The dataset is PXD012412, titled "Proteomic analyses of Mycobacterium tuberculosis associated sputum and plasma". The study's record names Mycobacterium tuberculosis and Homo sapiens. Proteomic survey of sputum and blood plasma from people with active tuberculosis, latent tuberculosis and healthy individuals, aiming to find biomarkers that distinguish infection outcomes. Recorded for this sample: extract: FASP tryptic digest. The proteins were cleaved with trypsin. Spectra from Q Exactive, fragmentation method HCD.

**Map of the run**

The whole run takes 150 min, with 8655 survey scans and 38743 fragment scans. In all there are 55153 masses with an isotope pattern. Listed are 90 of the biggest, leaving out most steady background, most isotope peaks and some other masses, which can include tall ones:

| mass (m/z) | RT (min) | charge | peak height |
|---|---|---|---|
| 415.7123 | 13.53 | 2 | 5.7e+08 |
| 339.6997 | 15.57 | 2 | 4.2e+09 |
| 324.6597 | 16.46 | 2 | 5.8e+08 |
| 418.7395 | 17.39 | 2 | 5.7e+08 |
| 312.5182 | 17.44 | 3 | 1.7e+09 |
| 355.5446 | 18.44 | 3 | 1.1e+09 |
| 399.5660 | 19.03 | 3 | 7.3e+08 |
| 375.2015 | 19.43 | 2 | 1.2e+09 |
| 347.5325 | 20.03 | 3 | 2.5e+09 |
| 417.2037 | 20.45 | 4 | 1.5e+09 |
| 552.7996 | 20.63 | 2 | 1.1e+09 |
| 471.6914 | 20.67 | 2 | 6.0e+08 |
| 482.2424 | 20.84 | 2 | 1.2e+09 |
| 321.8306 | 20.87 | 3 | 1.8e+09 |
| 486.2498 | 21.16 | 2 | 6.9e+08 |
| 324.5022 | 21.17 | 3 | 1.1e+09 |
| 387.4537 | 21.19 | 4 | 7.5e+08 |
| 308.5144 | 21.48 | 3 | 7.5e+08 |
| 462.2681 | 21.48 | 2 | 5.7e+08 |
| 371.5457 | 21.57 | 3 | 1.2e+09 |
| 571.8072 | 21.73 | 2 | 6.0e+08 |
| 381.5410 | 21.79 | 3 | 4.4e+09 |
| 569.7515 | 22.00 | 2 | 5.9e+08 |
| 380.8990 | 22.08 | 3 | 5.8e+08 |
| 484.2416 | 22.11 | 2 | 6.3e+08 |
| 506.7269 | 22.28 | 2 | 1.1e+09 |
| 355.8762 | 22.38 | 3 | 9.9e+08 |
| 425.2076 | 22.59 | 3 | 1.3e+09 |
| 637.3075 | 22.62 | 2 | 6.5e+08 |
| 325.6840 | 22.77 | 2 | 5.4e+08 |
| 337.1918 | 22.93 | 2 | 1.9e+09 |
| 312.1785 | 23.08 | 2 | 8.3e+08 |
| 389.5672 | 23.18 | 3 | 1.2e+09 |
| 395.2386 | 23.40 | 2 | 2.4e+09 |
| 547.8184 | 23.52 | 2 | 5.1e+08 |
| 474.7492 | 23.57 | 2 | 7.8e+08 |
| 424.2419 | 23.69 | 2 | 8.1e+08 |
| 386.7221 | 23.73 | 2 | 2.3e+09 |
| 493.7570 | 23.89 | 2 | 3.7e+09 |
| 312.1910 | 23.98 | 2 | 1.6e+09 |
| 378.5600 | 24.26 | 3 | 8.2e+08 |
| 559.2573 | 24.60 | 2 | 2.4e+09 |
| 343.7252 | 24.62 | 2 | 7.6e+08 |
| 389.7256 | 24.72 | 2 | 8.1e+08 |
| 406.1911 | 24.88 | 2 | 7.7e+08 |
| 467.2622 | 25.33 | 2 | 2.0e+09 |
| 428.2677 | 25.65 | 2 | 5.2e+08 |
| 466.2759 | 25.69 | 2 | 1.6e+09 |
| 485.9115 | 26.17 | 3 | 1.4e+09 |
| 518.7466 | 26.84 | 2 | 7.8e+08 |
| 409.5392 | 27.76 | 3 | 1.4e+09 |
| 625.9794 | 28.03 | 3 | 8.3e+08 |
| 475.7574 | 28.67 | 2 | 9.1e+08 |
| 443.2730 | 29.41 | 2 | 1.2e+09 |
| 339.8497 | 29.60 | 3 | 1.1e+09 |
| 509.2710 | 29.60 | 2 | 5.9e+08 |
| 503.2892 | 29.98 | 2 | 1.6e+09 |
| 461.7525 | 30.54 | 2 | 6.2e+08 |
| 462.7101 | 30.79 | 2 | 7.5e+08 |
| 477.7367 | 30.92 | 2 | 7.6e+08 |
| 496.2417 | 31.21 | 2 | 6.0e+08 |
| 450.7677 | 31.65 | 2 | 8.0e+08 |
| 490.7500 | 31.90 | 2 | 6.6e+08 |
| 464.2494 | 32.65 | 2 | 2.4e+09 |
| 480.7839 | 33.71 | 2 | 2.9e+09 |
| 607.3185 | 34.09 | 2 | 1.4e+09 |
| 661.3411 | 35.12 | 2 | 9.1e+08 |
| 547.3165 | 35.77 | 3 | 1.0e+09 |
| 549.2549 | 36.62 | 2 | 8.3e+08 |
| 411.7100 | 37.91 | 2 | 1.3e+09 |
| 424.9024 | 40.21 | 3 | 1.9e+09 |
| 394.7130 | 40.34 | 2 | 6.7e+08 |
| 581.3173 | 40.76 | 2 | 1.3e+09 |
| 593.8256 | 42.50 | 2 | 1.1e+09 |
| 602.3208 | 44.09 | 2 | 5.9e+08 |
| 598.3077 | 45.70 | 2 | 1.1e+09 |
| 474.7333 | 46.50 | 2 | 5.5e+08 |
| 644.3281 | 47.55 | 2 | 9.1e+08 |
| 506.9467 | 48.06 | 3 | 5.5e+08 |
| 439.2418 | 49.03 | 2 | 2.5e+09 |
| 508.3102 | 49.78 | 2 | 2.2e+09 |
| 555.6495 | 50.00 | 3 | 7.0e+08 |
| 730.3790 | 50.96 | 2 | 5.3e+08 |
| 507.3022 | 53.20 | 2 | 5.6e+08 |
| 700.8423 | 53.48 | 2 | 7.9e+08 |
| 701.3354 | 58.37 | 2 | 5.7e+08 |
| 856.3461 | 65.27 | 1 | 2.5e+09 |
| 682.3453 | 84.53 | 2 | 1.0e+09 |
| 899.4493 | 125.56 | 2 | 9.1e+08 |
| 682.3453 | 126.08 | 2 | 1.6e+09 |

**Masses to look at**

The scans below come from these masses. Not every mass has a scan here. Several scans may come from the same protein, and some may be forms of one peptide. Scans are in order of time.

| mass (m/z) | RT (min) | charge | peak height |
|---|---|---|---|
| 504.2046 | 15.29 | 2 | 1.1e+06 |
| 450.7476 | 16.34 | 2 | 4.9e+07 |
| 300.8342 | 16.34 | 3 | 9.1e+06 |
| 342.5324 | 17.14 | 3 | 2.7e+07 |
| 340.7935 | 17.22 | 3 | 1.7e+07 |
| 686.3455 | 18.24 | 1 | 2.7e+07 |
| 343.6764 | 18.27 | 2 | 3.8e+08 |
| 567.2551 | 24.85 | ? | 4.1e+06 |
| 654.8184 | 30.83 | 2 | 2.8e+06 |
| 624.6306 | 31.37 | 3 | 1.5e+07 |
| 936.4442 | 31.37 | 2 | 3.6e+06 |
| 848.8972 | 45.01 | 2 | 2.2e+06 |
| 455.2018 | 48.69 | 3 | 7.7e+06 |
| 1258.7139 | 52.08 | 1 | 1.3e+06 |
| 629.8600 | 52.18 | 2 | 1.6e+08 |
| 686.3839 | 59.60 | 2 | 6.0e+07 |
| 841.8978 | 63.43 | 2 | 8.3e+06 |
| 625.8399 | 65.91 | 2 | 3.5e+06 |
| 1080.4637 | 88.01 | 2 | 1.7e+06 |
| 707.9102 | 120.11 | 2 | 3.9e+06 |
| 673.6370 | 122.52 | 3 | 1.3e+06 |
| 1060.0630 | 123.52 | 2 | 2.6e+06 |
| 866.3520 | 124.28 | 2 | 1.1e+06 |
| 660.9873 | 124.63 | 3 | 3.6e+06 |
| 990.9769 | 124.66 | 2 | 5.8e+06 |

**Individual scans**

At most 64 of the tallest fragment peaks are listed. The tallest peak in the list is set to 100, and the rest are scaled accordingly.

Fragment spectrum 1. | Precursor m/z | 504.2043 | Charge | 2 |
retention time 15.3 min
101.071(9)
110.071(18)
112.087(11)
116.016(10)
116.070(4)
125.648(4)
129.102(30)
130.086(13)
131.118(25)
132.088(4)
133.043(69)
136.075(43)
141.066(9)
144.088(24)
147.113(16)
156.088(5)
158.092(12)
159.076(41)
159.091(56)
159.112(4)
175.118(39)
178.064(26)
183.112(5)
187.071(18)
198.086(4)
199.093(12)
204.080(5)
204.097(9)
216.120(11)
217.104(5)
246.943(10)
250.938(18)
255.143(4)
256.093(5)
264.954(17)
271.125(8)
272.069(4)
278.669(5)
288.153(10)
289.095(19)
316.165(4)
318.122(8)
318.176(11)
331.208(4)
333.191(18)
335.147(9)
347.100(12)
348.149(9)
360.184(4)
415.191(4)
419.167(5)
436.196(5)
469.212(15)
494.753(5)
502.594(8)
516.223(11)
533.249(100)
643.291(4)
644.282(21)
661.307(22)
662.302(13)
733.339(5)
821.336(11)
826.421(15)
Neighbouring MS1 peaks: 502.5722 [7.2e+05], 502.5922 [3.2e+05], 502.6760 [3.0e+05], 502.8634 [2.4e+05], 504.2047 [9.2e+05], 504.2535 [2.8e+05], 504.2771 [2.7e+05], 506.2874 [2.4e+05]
Best match: DAC[Carbamidomethyl]QPTC[Carbamidomethyl]R
Confidence: 99%
Protein: Mucin-5B (MUC5B, Q9HC84)
What each peak is:
175.12 y1 +R
335.15 y2 +C[Carbamidomethyl]
436.20 y3 +T
533.25 y4 +P
661.31 y5 +Q
821.34 y6 +C[Carbamidomethyl]
187.07 b2 +DA
347.10 b3 +C[Carbamidomethyl]
158.09 y1-NH3
318.12 y2-NH3
419.17 y3-NH3
516.22 y4-NH3
643.29 y5-H2O
644.28 y5-NH3
159.08 a2
101.07 Q immonium
112.09 R-NH3 immonium
133.04 C(cam) immonium

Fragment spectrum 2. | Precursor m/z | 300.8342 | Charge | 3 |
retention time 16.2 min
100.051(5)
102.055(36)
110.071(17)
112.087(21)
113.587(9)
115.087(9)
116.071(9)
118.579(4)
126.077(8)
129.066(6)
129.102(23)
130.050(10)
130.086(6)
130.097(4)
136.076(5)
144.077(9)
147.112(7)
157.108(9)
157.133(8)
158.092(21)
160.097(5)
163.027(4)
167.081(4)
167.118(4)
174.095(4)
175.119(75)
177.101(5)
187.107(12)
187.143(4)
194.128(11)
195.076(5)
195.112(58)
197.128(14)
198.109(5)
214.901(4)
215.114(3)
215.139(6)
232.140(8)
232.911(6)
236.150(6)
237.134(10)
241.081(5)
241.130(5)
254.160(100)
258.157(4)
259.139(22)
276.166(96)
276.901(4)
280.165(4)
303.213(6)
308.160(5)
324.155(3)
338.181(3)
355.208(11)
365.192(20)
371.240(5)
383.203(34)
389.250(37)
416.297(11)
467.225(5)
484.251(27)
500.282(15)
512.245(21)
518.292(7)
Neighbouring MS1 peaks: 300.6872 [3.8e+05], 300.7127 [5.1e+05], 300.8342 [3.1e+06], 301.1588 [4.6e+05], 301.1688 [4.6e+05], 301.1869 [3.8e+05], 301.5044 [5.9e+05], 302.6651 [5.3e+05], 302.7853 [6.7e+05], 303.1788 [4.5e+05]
Best match: RPEEITR
Confidence: 99%
Protein: Mucin-5AC (MUC5AC, P98088)
What each peak is:
175.12 y1 +R
276.17 y2 +T
389.25 y3 +I
518.29 y4 +E
254.16 b2 +RP
383.20 b3 +E
512.25 b4 +E
157.11 y1-H2O
158.09 y1-NH3
258.16 y2-H2O
259.14 y2-NH3
371.24 y3-H2O
500.28 y4-H2O
236.15 b2-H2O
237.13 b2-NH3
118.58 b2-H2O²⁺
365.19 b3-H2O
355.21 a3
484.25 a4
187.14 int(IT-CO)
197.13 int(IT-H2O)
215.14 int(IT)
102.06 E immonium
112.09 R-NH3 immonium

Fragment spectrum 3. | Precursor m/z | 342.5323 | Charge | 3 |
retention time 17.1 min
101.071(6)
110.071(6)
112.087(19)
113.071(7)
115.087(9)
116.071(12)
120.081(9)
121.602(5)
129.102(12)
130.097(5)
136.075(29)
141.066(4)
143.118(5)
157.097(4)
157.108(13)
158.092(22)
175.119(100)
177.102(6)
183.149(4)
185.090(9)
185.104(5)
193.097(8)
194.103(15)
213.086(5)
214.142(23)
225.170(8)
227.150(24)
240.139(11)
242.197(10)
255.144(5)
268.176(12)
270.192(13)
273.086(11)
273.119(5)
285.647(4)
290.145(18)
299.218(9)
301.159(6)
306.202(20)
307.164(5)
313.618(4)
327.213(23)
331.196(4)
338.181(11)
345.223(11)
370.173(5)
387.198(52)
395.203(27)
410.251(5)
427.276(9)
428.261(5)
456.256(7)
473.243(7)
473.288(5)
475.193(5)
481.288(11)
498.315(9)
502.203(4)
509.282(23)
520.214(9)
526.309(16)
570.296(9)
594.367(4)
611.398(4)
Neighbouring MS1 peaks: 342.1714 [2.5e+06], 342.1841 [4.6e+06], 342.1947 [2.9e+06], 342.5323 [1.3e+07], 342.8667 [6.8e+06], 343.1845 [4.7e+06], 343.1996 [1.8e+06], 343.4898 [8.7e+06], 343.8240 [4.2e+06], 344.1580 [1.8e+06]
Best match: KRPSGIPDR
Confidence: 98%
Protein: Immunoglobulin lambda variable 1-51 (IGLV1-51, P01701)
What each peak is:
175.12 y1 +R
290.15 y2 +D
387.20 y3 +P
194.10 y3²⁺
526.31 b5
157.11 y1-H2O
158.09 y1-NH3
273.12 y2-NH3
370.17 y3-NH3
268.18 b2-NH3
509.28 b5-NH3
255.14 b5-NH3²⁺
498.32 a5
112.09 R-NH3 immonium

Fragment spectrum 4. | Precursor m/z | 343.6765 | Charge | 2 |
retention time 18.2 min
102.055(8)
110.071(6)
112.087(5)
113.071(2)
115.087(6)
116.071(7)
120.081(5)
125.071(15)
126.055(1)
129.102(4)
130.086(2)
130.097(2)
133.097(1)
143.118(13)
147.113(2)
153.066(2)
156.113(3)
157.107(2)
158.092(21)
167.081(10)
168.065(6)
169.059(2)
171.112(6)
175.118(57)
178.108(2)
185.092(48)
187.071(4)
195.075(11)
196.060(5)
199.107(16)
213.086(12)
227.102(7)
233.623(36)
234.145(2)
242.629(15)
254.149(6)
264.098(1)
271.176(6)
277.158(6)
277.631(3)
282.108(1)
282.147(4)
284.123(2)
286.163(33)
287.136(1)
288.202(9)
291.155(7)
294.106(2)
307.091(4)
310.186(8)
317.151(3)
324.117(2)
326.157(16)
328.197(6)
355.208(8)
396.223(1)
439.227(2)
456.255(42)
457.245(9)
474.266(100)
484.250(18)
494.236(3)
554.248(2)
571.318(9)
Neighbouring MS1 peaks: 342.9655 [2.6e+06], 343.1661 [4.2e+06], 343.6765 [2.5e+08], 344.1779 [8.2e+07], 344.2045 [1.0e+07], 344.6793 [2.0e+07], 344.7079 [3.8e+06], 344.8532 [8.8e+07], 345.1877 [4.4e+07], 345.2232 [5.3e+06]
Best match: DPAANAK
Confidence: 85%
Protein: Uncharacterized protein (ERS007661_04368, A0A655AR51, Mycobacterium tuberculosis)
What each peak is:
147.11 y1 +K
474.27 y5
571.32 y6 +P
286.16 y6²⁺
213.09 b2 +DP
284.12 b3 +A
129.10 y1-H2O
130.09 y1-NH3
195.08 b2-H2O
185.09 a2

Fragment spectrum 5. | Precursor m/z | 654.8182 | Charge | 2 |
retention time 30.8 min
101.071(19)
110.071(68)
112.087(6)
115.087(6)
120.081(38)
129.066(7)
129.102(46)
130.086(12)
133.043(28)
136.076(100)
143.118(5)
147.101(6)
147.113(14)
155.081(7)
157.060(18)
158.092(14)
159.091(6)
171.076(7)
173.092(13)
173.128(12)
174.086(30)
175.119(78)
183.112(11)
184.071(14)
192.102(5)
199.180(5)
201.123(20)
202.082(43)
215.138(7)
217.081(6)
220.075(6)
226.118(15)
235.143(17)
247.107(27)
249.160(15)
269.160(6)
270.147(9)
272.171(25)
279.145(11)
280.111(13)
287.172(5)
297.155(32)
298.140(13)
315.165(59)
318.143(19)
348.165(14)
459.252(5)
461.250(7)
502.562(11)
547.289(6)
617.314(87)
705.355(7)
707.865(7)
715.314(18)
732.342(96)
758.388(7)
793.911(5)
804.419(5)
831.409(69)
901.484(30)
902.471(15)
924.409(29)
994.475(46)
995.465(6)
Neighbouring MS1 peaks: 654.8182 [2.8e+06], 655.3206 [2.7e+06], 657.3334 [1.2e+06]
Best match: NSLYVN[Deamidated]GFTHR
Confidence: 99%
Protein: Mucin-16 (MUC16, Q8WXI7)
What each peak is:
175.12 y1 +R
617.31 y5
732.34 y6 +N[Deamidated]
831.41 y7 +V
994.48 y8 +Y
202.08 b2 +NS
315.17 b3 +L
158.09 y1-NH3
715.31 y6-NH3
184.07 b2-H2O
297.16 b3-H2O
298.14 b3-NH3
174.09 a2
287.17 a3
173.13 int(SL-CO)
183.11 int(SL-H2O)
201.12 int(SL)
110.07 H immonium
112.09 R-NH3 immonium
120.08 F immonium
136.08 Y immonium

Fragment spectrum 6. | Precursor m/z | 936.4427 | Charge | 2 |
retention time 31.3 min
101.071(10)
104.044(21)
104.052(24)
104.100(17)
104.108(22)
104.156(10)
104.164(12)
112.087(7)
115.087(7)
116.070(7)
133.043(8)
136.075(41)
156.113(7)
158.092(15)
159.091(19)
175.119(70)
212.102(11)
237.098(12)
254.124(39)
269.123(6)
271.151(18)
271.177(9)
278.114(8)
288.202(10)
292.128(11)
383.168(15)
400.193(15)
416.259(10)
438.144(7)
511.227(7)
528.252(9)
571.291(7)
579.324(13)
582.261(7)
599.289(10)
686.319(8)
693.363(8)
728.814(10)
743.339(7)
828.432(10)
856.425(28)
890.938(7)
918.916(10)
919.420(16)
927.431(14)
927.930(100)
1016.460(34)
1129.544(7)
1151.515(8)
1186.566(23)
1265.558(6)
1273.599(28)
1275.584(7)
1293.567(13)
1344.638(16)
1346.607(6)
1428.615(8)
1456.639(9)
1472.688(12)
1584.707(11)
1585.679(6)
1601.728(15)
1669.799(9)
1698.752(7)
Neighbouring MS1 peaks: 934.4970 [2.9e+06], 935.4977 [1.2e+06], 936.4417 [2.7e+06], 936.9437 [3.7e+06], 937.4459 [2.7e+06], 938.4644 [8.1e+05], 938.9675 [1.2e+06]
Best match: NREQASGLC[Carbamidomethyl]YNYQIR
Confidence: 99%
Protein: Mucin-5AC (MUC5AC, P98088)
What each peak is:
175.12 y1 +R
288.20 y2 +I
416.26 y3 +Q
579.32 y4 +Y
693.36 y5 +N
1129.54 y8 +LC[Carbamidomethyl]Y
1186.57 y9 +G
1273.60 y10 +S
1344.64 y11 +A
1472.69 y12 +Q
1601.73 y13 +E
271.15 b2 +NR
400.19 b3 +E
528.25 b4 +Q
599.29 b5 +A
686.32 b6 +S
743.34 b7 +G
856.43 b8 +L
1016.46 b9 +C[Carbamidomethyl]
1293.57 b11 +YN
1456.64 b12 +Y
728.81 b12²⁺
1584.71 b13 +Q
158.09 y1-NH3
271.18 y2-NH3
254.12 b2-NH3
383.17 b3-NH3
511.23 b4-NH3
582.26 b5-NH3
571.29 a5
828.43 a8
927.43 prec-H2O²⁺
927.93 prec-NH3²⁺
278.11 int(YN)
292.13 int(YQ)
438.14 int(C[Carbamidomethyl]YN)
101.07 Q immonium
112.09 R-NH3 immonium
133.04 C(cam) immonium
136.08 Y immonium

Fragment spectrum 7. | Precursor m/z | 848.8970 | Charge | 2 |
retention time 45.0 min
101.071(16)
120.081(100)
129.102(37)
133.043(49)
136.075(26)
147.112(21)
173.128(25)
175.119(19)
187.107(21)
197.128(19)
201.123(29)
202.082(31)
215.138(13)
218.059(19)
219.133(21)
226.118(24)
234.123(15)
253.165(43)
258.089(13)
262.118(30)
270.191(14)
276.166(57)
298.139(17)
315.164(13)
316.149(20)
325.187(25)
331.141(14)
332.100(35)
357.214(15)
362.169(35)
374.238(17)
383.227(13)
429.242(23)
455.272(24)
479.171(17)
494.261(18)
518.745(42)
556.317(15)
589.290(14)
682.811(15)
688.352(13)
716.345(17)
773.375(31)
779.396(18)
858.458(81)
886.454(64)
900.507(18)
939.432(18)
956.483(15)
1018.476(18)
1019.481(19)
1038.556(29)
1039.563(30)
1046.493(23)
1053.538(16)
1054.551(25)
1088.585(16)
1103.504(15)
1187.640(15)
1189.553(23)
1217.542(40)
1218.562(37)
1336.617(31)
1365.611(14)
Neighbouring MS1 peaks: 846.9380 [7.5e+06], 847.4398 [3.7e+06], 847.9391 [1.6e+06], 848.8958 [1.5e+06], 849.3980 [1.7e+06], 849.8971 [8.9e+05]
Best match: LRGQTC[Carbamidomethyl]GLC[Carbamidomethyl]GNFNSI
Confidence: 99%
Protein: Mucin-5AC (MUC5AC, P98088)
What each peak is:
219.13 y2 +SI
270.19 b2 +LR
455.27 b4 +GQ
556.32 b5 +T
716.35 b6 +C[Carbamidomethyl]
773.38 b7 +G
886.45 b8 +L
1046.49 b9 +C[Carbamidomethyl]
1103.50 b10 +G
1217.54 b11 +N
682.81 b12²⁺ +F
201.12 y2-H2O
315.16 y3-H2O
316.15 y3-NH3
253.17 b2-NH3
688.35 a6
858.46 a8
1189.55 a11
331.14 int(C[Carbamidomethyl]GL)
332.10 int(C[Carbamidomethyl]GN)
479.17 int(C[Carbamidomethyl]GNF)
101.07 Q immonium
120.08 F immonium
133.04 C(cam) immonium

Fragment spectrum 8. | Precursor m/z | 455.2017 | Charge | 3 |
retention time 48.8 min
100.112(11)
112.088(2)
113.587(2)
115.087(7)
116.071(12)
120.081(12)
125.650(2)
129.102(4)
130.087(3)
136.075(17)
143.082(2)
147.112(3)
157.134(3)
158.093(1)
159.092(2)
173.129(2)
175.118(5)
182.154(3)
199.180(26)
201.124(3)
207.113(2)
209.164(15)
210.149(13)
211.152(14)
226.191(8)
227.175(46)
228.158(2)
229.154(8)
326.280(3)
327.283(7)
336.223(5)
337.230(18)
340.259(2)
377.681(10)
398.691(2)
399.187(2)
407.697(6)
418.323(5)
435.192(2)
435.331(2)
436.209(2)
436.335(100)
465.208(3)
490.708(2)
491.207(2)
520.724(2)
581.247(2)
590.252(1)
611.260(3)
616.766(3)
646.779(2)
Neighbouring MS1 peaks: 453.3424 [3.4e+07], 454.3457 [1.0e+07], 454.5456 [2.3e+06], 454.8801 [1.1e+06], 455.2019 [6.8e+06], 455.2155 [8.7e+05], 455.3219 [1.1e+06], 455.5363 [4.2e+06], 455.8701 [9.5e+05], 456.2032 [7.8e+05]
Best match: no reliable match

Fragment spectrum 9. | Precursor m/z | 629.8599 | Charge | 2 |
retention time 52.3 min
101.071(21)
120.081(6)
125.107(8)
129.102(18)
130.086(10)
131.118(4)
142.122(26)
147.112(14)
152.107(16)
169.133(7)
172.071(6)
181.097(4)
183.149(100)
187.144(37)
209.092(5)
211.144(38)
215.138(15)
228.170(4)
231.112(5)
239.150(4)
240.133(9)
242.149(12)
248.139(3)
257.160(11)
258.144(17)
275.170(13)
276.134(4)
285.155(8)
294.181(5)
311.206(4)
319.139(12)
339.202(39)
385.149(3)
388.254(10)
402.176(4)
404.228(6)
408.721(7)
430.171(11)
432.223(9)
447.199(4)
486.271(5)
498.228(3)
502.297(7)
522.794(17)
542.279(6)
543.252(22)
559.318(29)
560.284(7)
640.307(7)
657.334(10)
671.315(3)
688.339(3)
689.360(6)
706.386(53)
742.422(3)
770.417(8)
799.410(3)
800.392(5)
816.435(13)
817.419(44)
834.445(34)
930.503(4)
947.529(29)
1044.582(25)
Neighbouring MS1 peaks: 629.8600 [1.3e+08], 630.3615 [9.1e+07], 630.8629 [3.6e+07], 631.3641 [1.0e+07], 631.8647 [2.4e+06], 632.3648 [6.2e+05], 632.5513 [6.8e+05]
Best match: LTPLQFGNLQK
Confidence: 99%
Protein: Mucin-5B (MUC5B, Q9HC84)
What each peak is:
147.11 y1 +K
275.17 y2 +Q
388.25 y3 +L
502.30 y4 +N
559.32 y5 +G
706.39 y6 +F
834.45 y7 +Q
947.53 y8 +L
1044.58 y9 +P
522.79 y9²⁺
215.14 b2 +LT
129.10 y1-H2O
130.09 y1-NH3
257.16 y2-H2O
258.14 y2-NH3
689.36 y6-NH3
817.42 y7-NH3
930.50 y8-NH3
294.18 b3-H2O
187.14 a2
172.07 int(GN)
183.15 int(PL-CO)
211.14 int(PL)
242.15 int(LQ)
248.14 int(QF-CO)
276.13 int(QF)
285.16 int(GNL)
319.14 int(FGN)
339.20 int(PLQ)
432.22 int(FGNL)
447.20 int(QFGN)
486.27 int(PLQF)
657.33 int(PLQFGN)
101.07 Q immonium
120.08 F immonium

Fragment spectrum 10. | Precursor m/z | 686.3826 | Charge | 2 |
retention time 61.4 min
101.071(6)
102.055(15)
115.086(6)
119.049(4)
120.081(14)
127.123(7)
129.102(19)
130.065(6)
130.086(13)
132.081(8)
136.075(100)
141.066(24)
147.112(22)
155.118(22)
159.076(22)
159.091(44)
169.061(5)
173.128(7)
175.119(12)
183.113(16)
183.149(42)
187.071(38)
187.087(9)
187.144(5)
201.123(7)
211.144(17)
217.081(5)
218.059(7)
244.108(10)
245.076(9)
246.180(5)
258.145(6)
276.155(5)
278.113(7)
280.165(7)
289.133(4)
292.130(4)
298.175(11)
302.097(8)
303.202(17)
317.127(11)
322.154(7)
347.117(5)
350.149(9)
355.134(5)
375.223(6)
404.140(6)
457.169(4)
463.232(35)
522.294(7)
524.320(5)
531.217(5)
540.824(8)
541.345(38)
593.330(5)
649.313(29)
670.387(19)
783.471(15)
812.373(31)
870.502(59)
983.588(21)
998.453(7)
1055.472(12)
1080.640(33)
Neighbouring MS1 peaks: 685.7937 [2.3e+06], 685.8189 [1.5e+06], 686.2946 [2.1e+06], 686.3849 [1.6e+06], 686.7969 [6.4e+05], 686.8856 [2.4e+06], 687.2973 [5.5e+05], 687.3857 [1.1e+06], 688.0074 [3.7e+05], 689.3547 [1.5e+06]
Best match: GAYPLSIEPIGVR
Confidence: 99%
Protein: Ceruloplasmin (CP, P00450)
What each peak is:
175.12 y1 +R
541.35 y5
670.39 y6 +E
783.47 y7 +I
870.50 y8 +S
983.59 y9 +L
1080.64 y10 +P
540.82 y10²⁺
292.13 b3 +GAY
524.32 y5-NH3
101.07 a2
280.17 int(PLS-H2O)
298.18 int(PLS)
102.06 E immonium
136.08 Y immonium
Probably co-isolated: ADEGWYWC[Carbamidomethyl]GVK (2+), giving y1 147.11, b2 187.07, y2 246.18, y3 303.20, y4 463.23, y5 649.31, y6 812.37, y7 998.45, y8 1055.47

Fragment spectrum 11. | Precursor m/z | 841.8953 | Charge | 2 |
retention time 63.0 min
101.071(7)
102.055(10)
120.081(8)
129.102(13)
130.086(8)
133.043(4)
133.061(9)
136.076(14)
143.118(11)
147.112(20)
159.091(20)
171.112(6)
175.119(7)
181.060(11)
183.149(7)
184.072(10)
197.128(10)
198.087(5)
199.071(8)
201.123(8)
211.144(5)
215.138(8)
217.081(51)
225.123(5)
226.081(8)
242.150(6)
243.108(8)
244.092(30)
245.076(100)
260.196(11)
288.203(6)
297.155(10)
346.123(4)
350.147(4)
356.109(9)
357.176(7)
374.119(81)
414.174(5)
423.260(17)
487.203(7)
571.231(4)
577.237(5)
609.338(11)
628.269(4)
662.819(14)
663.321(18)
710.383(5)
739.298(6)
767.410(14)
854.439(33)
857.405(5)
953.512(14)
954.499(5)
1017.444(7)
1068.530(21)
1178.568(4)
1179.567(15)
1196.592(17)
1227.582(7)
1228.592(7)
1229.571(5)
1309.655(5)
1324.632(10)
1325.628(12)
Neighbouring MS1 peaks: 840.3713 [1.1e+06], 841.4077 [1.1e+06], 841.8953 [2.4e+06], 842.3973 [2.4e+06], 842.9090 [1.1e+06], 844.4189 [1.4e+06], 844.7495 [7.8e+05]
Best match: DEEIQDVSGTWYLK
Confidence: 99%
Protein: Lipocalin-1 (LCN1, P31025) (or a close relative)
What each peak is:
147.11 y1 +K
260.20 y2 +L
423.26 y3 +Y
609.34 y4 +W
710.38 y5 +T
767.41 y6 +G
854.44 y7 +S
953.51 y8 +V
1068.53 y9 +D
1196.59 y10 +Q
245.08 b2 +DE
374.12 b3 +E
487.20 b4 +I
129.10 y1-H2O
130.09 y1-NH3
1179.57 y10-NH3
356.11 b3-H2O
217.08 a2
346.12 a3
242.15 int(IQ)
244.09 int(QD)
350.15 int(WY)
357.18 int(IQD)
101.07 Q immonium
102.06 E immonium
136.08 Y immonium
159.09 W immonium

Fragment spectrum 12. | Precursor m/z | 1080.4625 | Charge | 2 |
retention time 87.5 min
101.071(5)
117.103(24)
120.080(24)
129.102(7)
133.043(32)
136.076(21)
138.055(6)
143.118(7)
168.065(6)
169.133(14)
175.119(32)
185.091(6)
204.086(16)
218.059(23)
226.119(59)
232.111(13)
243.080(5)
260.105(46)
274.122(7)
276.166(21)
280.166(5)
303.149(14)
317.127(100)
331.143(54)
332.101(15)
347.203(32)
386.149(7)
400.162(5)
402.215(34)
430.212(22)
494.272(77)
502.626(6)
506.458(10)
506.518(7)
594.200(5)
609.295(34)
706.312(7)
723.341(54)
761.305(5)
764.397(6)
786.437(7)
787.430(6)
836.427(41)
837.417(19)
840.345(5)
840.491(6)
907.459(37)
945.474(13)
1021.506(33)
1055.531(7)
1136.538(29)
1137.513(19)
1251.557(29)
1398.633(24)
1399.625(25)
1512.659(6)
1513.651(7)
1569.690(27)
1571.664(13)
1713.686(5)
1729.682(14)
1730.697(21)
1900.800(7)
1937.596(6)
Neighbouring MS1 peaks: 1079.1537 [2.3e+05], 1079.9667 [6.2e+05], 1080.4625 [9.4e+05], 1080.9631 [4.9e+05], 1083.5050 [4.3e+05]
Best match: VC[Carbamidomethyl]GLC[Carbamidomethyl]GNFDDNAINDFATR selected as M+1
Confidence: 70%
Alternative assignments: VC[Carbamidomethyl]GLC[Carbamidomethyl]GN[Deamidated]FDDNAINDFATR (15%)
The 1 Da shift has two readings: isotope or deamidation.
Protein: Mucin-5B (MUC5B, Q9HC84)
What each peak is (first sequence):
175.12 y1 +R
276.17 y2 +T
347.20 y3 +A
494.27 y4 +F
609.30 y5 +D
723.34 y6 +N
836.43 y7 +I
907.46 y8 +A
1021.51 y9 +N
1136.54 y10 +D
1251.56 y11 +D
1398.63 y12 +F
1512.66 y13 +N
1569.69 y14 +G
260.11 b2 +VC[Carbamidomethyl]
317.13 b3 +G
430.21 b4 +L
761.31 b7 +C[Carbamidomethyl]GN
706.31 y6-NH3
232.11 a2
402.22 a4
218.06 int(C[Carbamidomethyl]G)
274.12 int(LC[Carbamidomethyl])
331.14 int(C[Carbamidomethyl]GL)
332.10 int(C[Carbamidomethyl]GN)
120.08 F immonium
133.04 C(cam) immonium
1399.63 y12 iso1
1513.65 y13 iso1

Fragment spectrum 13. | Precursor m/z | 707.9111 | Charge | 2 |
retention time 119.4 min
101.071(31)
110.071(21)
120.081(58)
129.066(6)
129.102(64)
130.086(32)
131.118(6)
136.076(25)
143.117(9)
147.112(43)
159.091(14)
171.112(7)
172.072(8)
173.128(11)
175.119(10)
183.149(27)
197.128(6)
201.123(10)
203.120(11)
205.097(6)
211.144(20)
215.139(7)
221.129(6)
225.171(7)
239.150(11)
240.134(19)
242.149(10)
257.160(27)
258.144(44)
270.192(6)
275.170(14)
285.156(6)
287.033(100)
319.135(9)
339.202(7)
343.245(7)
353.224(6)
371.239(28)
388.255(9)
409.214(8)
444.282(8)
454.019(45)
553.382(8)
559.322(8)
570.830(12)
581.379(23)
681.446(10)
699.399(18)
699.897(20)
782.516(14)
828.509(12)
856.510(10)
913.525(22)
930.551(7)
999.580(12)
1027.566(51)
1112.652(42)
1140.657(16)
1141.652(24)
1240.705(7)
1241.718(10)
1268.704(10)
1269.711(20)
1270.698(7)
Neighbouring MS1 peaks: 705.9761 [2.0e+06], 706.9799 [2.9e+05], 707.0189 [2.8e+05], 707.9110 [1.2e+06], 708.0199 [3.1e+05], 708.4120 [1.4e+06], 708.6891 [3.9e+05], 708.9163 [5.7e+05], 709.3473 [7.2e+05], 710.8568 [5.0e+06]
Relative to scan 9, this peptide measures about 156.10 Da heavier. Recurring here: scan 9's y1, y2, y3 and y5. Moved by the same mass: scan 9's b2 to 371.24 (b3 here).
Best match: RLTPLQFGNLQK
Confidence: 99%
Protein: Mucin-5B (MUC5B, Q9HC84)
What each peak is:
147.11 y1 +K
275.17 y2 +Q
388.26 y3 +L
559.32 y5 +GN
270.19 b2 +RL
371.24 b3 +T
581.38 b5 +PL
856.51 b7 +QF
913.53 b8 +G
1027.57 b9 +N
1140.66 b10 +L
570.83 b10²⁺
1268.70 b11 +Q
129.10 y1-H2O
130.09 y1-NH3
257.16 y2-H2O
258.14 y2-NH3
409.21 y7-NH3²⁺
1240.71 y11-H2O
353.22 b3-H2O
343.25 a3
553.38 a5
828.51 a7
1112.65 a10
699.40 prec-NH3²⁺
285.16 int(GNL)
339.20 int(PLQ)
101.07 Q immonium
120.08 F immonium
699.90 prec-NH3²⁺ iso1
1241.72 y11-H2O iso1

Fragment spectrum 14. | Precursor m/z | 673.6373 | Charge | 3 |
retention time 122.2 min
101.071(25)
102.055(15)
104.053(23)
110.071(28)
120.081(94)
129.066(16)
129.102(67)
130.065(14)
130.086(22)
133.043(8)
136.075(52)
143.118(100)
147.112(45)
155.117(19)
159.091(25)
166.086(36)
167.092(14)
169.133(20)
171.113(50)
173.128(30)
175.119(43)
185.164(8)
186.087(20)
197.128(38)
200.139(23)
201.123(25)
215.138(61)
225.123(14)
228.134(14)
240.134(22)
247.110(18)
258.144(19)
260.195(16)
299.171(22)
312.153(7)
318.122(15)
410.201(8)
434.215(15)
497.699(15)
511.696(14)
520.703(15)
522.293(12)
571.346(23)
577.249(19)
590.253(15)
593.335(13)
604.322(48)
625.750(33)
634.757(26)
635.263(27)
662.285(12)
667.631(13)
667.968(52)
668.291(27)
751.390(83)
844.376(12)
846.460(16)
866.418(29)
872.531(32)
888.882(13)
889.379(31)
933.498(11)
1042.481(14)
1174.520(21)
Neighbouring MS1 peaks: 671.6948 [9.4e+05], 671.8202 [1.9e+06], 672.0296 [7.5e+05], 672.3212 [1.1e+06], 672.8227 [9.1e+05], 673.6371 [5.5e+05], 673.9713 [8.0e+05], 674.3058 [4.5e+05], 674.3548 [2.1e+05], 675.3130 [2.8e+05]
Best match: ELGQVVEC[Carbamidomethyl]SLDFGLVC[Carbamidomethyl]R plus a calcium ion in place of two protons (+37.947 Da), site not determined
Confidence: 40%
Protein: Mucin-5B (MUC5B, Q9HC84), if the peptide is right
What each peak is:
175.12 y1 +R
434.22 y3 +VC[Carbamidomethyl]
604.32 y5 +GL
751.39 y6 +F
866.42 y7 +D
888.88 y15²⁺
318.12 y2-NH3
225.12 b2-H2O
410.20 b4-H2O
102.06 a1
215.14 a2
667.63 prec-H2O³⁺
667.97 prec-NH3³⁺
299.17 int(LGQ)
101.07 Q immonium
120.08 F immonium
133.04 C(cam) immonium

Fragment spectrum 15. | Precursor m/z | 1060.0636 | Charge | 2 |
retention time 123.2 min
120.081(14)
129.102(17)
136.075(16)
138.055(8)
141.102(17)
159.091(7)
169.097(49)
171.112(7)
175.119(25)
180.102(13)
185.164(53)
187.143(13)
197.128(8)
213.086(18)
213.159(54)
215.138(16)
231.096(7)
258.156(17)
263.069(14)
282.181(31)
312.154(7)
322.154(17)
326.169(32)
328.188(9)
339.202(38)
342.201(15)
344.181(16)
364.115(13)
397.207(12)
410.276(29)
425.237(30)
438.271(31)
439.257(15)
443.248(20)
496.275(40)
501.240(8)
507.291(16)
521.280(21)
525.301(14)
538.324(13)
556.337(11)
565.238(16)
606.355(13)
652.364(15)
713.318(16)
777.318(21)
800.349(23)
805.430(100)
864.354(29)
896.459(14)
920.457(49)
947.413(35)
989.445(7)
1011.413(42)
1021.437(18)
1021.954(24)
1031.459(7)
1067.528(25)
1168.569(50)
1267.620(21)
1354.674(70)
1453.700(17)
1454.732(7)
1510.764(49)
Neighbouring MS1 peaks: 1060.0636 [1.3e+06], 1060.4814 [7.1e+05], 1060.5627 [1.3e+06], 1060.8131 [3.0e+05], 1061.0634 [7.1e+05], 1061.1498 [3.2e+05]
Best match: VDIPALGVSVTFN[Deamidated]GQVFQAR
Confidence: 98%
Protein: Mucin-5B (MUC5B, Q9HC84)
What each peak is:
175.12 y1 +R
521.28 y4 +FQA
805.43 y7 +GQV
920.46 y8 +N[Deamidated]
1067.53 y9 +F
1168.57 y10 +T
1267.62 y11 +V
1354.67 y12 +S
1510.76 y14 +GV
896.46 y17²⁺ +PAL
328.19 b3 +VDI
425.24 b4 +P
496.28 b5 +A
282.18 int(IPA)
326.17 int(DIP)
339.20 int(PALG)
397.21 int(DIPA)
438.27 int(PALGV)
525.30 int(PALGVS)
120.08 F immonium

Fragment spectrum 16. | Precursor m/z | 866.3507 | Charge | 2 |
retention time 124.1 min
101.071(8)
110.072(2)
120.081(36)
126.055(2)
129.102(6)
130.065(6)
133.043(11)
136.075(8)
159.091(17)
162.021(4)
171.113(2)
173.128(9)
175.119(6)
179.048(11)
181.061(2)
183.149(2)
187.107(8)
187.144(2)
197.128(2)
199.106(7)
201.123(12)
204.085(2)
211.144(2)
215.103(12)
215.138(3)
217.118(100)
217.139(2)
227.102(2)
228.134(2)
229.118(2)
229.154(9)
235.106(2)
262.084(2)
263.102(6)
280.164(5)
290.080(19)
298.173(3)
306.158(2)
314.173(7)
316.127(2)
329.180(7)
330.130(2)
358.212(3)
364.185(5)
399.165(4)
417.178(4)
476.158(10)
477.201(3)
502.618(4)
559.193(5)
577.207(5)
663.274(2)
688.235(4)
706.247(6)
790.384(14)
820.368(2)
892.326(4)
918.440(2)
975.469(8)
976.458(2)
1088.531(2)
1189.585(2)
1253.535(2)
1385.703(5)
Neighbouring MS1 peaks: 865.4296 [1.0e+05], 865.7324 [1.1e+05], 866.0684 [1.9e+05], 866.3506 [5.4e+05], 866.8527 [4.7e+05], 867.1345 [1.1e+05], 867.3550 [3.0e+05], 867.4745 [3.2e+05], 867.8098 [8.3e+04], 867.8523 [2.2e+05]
Best match: C[Carbamidomethyl]EWTEWFDVDFPT
Confidence: 99%
Protein: Mucin-5B (MUC5B, Q9HC84)
What each peak is:
217.12 y2 +PT
364.19 y3 +F
290.08 b2 +C[Carbamidomethyl]E
476.16 b3 +W
577.21 b4 +T
706.25 b5 +E
892.33 b6 +W
199.11 y2-H2O
559.19 b4-H2O
688.24 b5-H2O
133.04 a1
262.08 a2
187.11 int(DV-CO)
215.10 int(DV)
235.11 int(FD-CO)
263.10 int(FD)
316.13 int(EW)
330.13 int(DVD)
399.17 int(EWT-H2O)
417.18 int(EWT)
120.08 F immonium
159.09 W immonium

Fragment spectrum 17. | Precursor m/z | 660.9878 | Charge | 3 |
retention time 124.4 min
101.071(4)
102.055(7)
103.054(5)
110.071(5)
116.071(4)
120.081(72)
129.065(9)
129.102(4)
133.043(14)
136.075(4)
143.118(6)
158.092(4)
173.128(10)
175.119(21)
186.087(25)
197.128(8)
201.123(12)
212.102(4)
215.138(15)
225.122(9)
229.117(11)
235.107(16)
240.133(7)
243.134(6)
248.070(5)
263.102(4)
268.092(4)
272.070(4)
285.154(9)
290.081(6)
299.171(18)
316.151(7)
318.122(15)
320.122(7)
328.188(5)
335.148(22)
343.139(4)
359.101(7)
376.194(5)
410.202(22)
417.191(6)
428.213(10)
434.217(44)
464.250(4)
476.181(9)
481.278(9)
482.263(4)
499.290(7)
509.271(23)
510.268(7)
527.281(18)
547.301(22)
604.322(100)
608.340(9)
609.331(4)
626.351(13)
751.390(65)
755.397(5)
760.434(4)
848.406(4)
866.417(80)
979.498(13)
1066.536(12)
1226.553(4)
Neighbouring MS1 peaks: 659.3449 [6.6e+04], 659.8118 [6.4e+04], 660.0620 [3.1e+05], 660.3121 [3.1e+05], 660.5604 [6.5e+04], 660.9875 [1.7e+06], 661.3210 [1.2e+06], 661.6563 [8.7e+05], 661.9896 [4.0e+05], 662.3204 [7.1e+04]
Best match: ELGQVVEC[Carbamidomethyl]SLDFGLVC[Carbamidomethyl]R
Confidence: 99%
Protein: Mucin-5B (MUC5B, Q9HC84)
What each peak is:
175.12 y1 +R
335.15 y2 +C[Carbamidomethyl]
434.22 y3 +V
547.30 y4 +L
604.32 y5 +G
751.39 y6 +F
376.19 y6²⁺
866.42 y7 +D
979.50 y8 +L
1066.54 y9 +S
1226.55 y10 +C[Carbamidomethyl]
243.13 b2 +EL
428.21 b4 +GQ
527.28 b5 +V
626.35 b6 +V
755.40 b7 +E
158.09 y1-NH3
318.12 y2-NH3
417.19 y3-NH3
848.41 y7-H2O
225.12 b2-H2O
410.20 b4-H2O
509.27 b5-H2O
608.34 b6-H2O
102.06 a1
215.14 a2
173.13 int(SL-CO)
186.09 int(GQ)
201.12 int(SL)
229.12 int(VE)
235.11 int(DF-CO)
248.07 int(C[Carbamidomethyl]S)
263.10 int(DF)
272.07 int(EC[Carbamidomethyl]-H2O)
285.15 int(GQV)
290.08 int(EC[Carbamidomethyl])
299.17 int(LGQ)
316.15 int(SLD)
320.12 int(DFG)
328.19 int(VVE)
476.18 int(VEC[Carbamidomethyl]S)
101.07 Q immonium
120.08 F immonium
133.04 C(cam) immonium

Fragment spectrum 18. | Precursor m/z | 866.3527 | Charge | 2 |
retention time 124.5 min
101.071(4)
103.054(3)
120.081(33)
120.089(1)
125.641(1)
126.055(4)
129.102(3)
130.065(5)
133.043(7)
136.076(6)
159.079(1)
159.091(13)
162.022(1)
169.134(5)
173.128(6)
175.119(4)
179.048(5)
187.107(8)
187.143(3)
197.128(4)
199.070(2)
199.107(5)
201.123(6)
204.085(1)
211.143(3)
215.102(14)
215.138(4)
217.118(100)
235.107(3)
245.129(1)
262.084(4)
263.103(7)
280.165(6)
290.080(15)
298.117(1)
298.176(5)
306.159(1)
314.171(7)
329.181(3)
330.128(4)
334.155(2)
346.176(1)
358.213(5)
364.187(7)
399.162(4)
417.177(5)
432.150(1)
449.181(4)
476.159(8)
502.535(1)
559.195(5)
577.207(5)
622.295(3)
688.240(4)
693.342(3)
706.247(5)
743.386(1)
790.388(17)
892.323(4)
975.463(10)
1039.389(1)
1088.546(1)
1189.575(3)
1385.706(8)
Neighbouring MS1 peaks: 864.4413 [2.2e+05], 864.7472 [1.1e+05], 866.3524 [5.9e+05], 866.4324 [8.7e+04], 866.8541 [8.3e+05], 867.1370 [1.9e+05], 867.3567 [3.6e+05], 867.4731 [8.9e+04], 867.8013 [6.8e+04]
Same precursor as scan 16 and at about the same time. The peaks in common include that scan's b2, b3, b4, b5, b6, y2 and y3.
Best match: C[Carbamidomethyl]EWTEWFDVDFPT
Confidence: 99%
Protein: Mucin-5B (MUC5B, Q9HC84)
What each peak is:
217.12 y2 +PT
364.19 y3 +F
290.08 b2 +C[Carbamidomethyl]E
476.16 b3 +W
577.21 b4 +T
706.25 b5 +E
892.32 b6 +W
1039.39 b7 +F
199.11 y2-H2O
346.18 y3-H2O
559.20 b4-H2O
688.24 b5-H2O
133.04 a1
262.08 a2
187.11 int(DV-CO)
215.10 int(DV)
235.11 int(FD-CO)
245.13 int(FP)
263.10 int(FD)
306.16 int(WF-CO)
330.13 int(DVD)
334.16 int(WF)
417.18 int(EWT)
449.18 int(WFD)
120.08 F immonium
159.09 W immonium

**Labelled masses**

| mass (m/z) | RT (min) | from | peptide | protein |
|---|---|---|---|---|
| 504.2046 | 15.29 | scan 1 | DAC[Carbamidomethyl]QPTC[Carbamidomethyl]R | MUC5B |
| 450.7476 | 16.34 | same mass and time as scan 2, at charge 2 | RPEEITR | MUC5AC |
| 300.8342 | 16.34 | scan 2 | RPEEITR | MUC5AC |
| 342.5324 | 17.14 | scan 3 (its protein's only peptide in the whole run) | KRPSGIPDR | IGLV1-51 (rests on one peptide) |
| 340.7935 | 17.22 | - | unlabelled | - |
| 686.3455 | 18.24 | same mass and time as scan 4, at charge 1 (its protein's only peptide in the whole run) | DPAANAK | Uncharacterized protein (A0A655AR51) (rests on one peptide) |
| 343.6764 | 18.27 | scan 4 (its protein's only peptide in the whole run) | DPAANAK | Uncharacterized protein (A0A655AR51) (rests on one peptide) |
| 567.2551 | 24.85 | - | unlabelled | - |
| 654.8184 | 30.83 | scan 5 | NSLYVN[Deamidated]GFTHR | MUC16 |
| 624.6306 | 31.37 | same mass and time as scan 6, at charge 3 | NREQASGLC[Carbamidomethyl]YNYQIR | MUC5AC |
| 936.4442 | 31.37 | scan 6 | NREQASGLC[Carbamidomethyl]YNYQIR | MUC5AC |
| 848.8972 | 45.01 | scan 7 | LRGQTC[Carbamidomethyl]GLC[Carbamidomethyl]GNFNSI | MUC5AC |
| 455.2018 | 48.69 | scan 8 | unlabelled | - |
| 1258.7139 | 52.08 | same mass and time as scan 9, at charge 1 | LTPLQFGNLQK | MUC5B |
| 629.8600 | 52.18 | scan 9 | LTPLQFGNLQK | MUC5B |
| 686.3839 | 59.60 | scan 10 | GAYPLSIEPIGVR | CP |
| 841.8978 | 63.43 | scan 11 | DEEIQDVSGTWYLK | LCN1 (or a close relative) |
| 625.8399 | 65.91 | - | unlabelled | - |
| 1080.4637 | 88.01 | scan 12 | VC[Carbamidomethyl]GLC[Carbamidomethyl]GNFDDNAINDFATR selected as M+1 (uncertain) | MUC5B |
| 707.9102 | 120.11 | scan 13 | RLTPLQFGNLQK | MUC5B |
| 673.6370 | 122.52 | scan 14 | ELGQVVEC[Carbamidomethyl]SLDFGLVC[Carbamidomethyl]R, carrying a calcium ion in place of two protons (+37.947 Da) at an undetermined site (only a guess) | MUC5B, if the peptide is right |
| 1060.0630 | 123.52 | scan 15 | VDIPALGVSVTFN[Deamidated]GQVFQAR | MUC5B |
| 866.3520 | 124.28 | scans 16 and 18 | C[Carbamidomethyl]EWTEWFDVDFPT | MUC5B |
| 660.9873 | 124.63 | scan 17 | ELGQVVEC[Carbamidomethyl]SLDFGLVC[Carbamidomethyl]R | MUC5B |
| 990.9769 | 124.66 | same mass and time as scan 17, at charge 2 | ELGQVVEC[Carbamidomethyl]SLDFGLVC[Carbamidomethyl]R | MUC5B |

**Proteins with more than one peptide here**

- Scans 1, 9, 12, 13, 15, 16, 17 and 18: 7 peptides of Mucin-5B (MUC5B, Q9HC84). These scans cover residues 225-236, 706-713, 1022-1040, 1788-1800, 2372-2388 and 5188-5207 of its 5762 residues. Scan 14 may belong here too.
- Scans 2, 6 and 7: 3 peptides of Mucin-5AC (MUC5AC, P98088). These scans cover residues 563-577, 1458-1472 and 1783-1789 of its 5654 residues.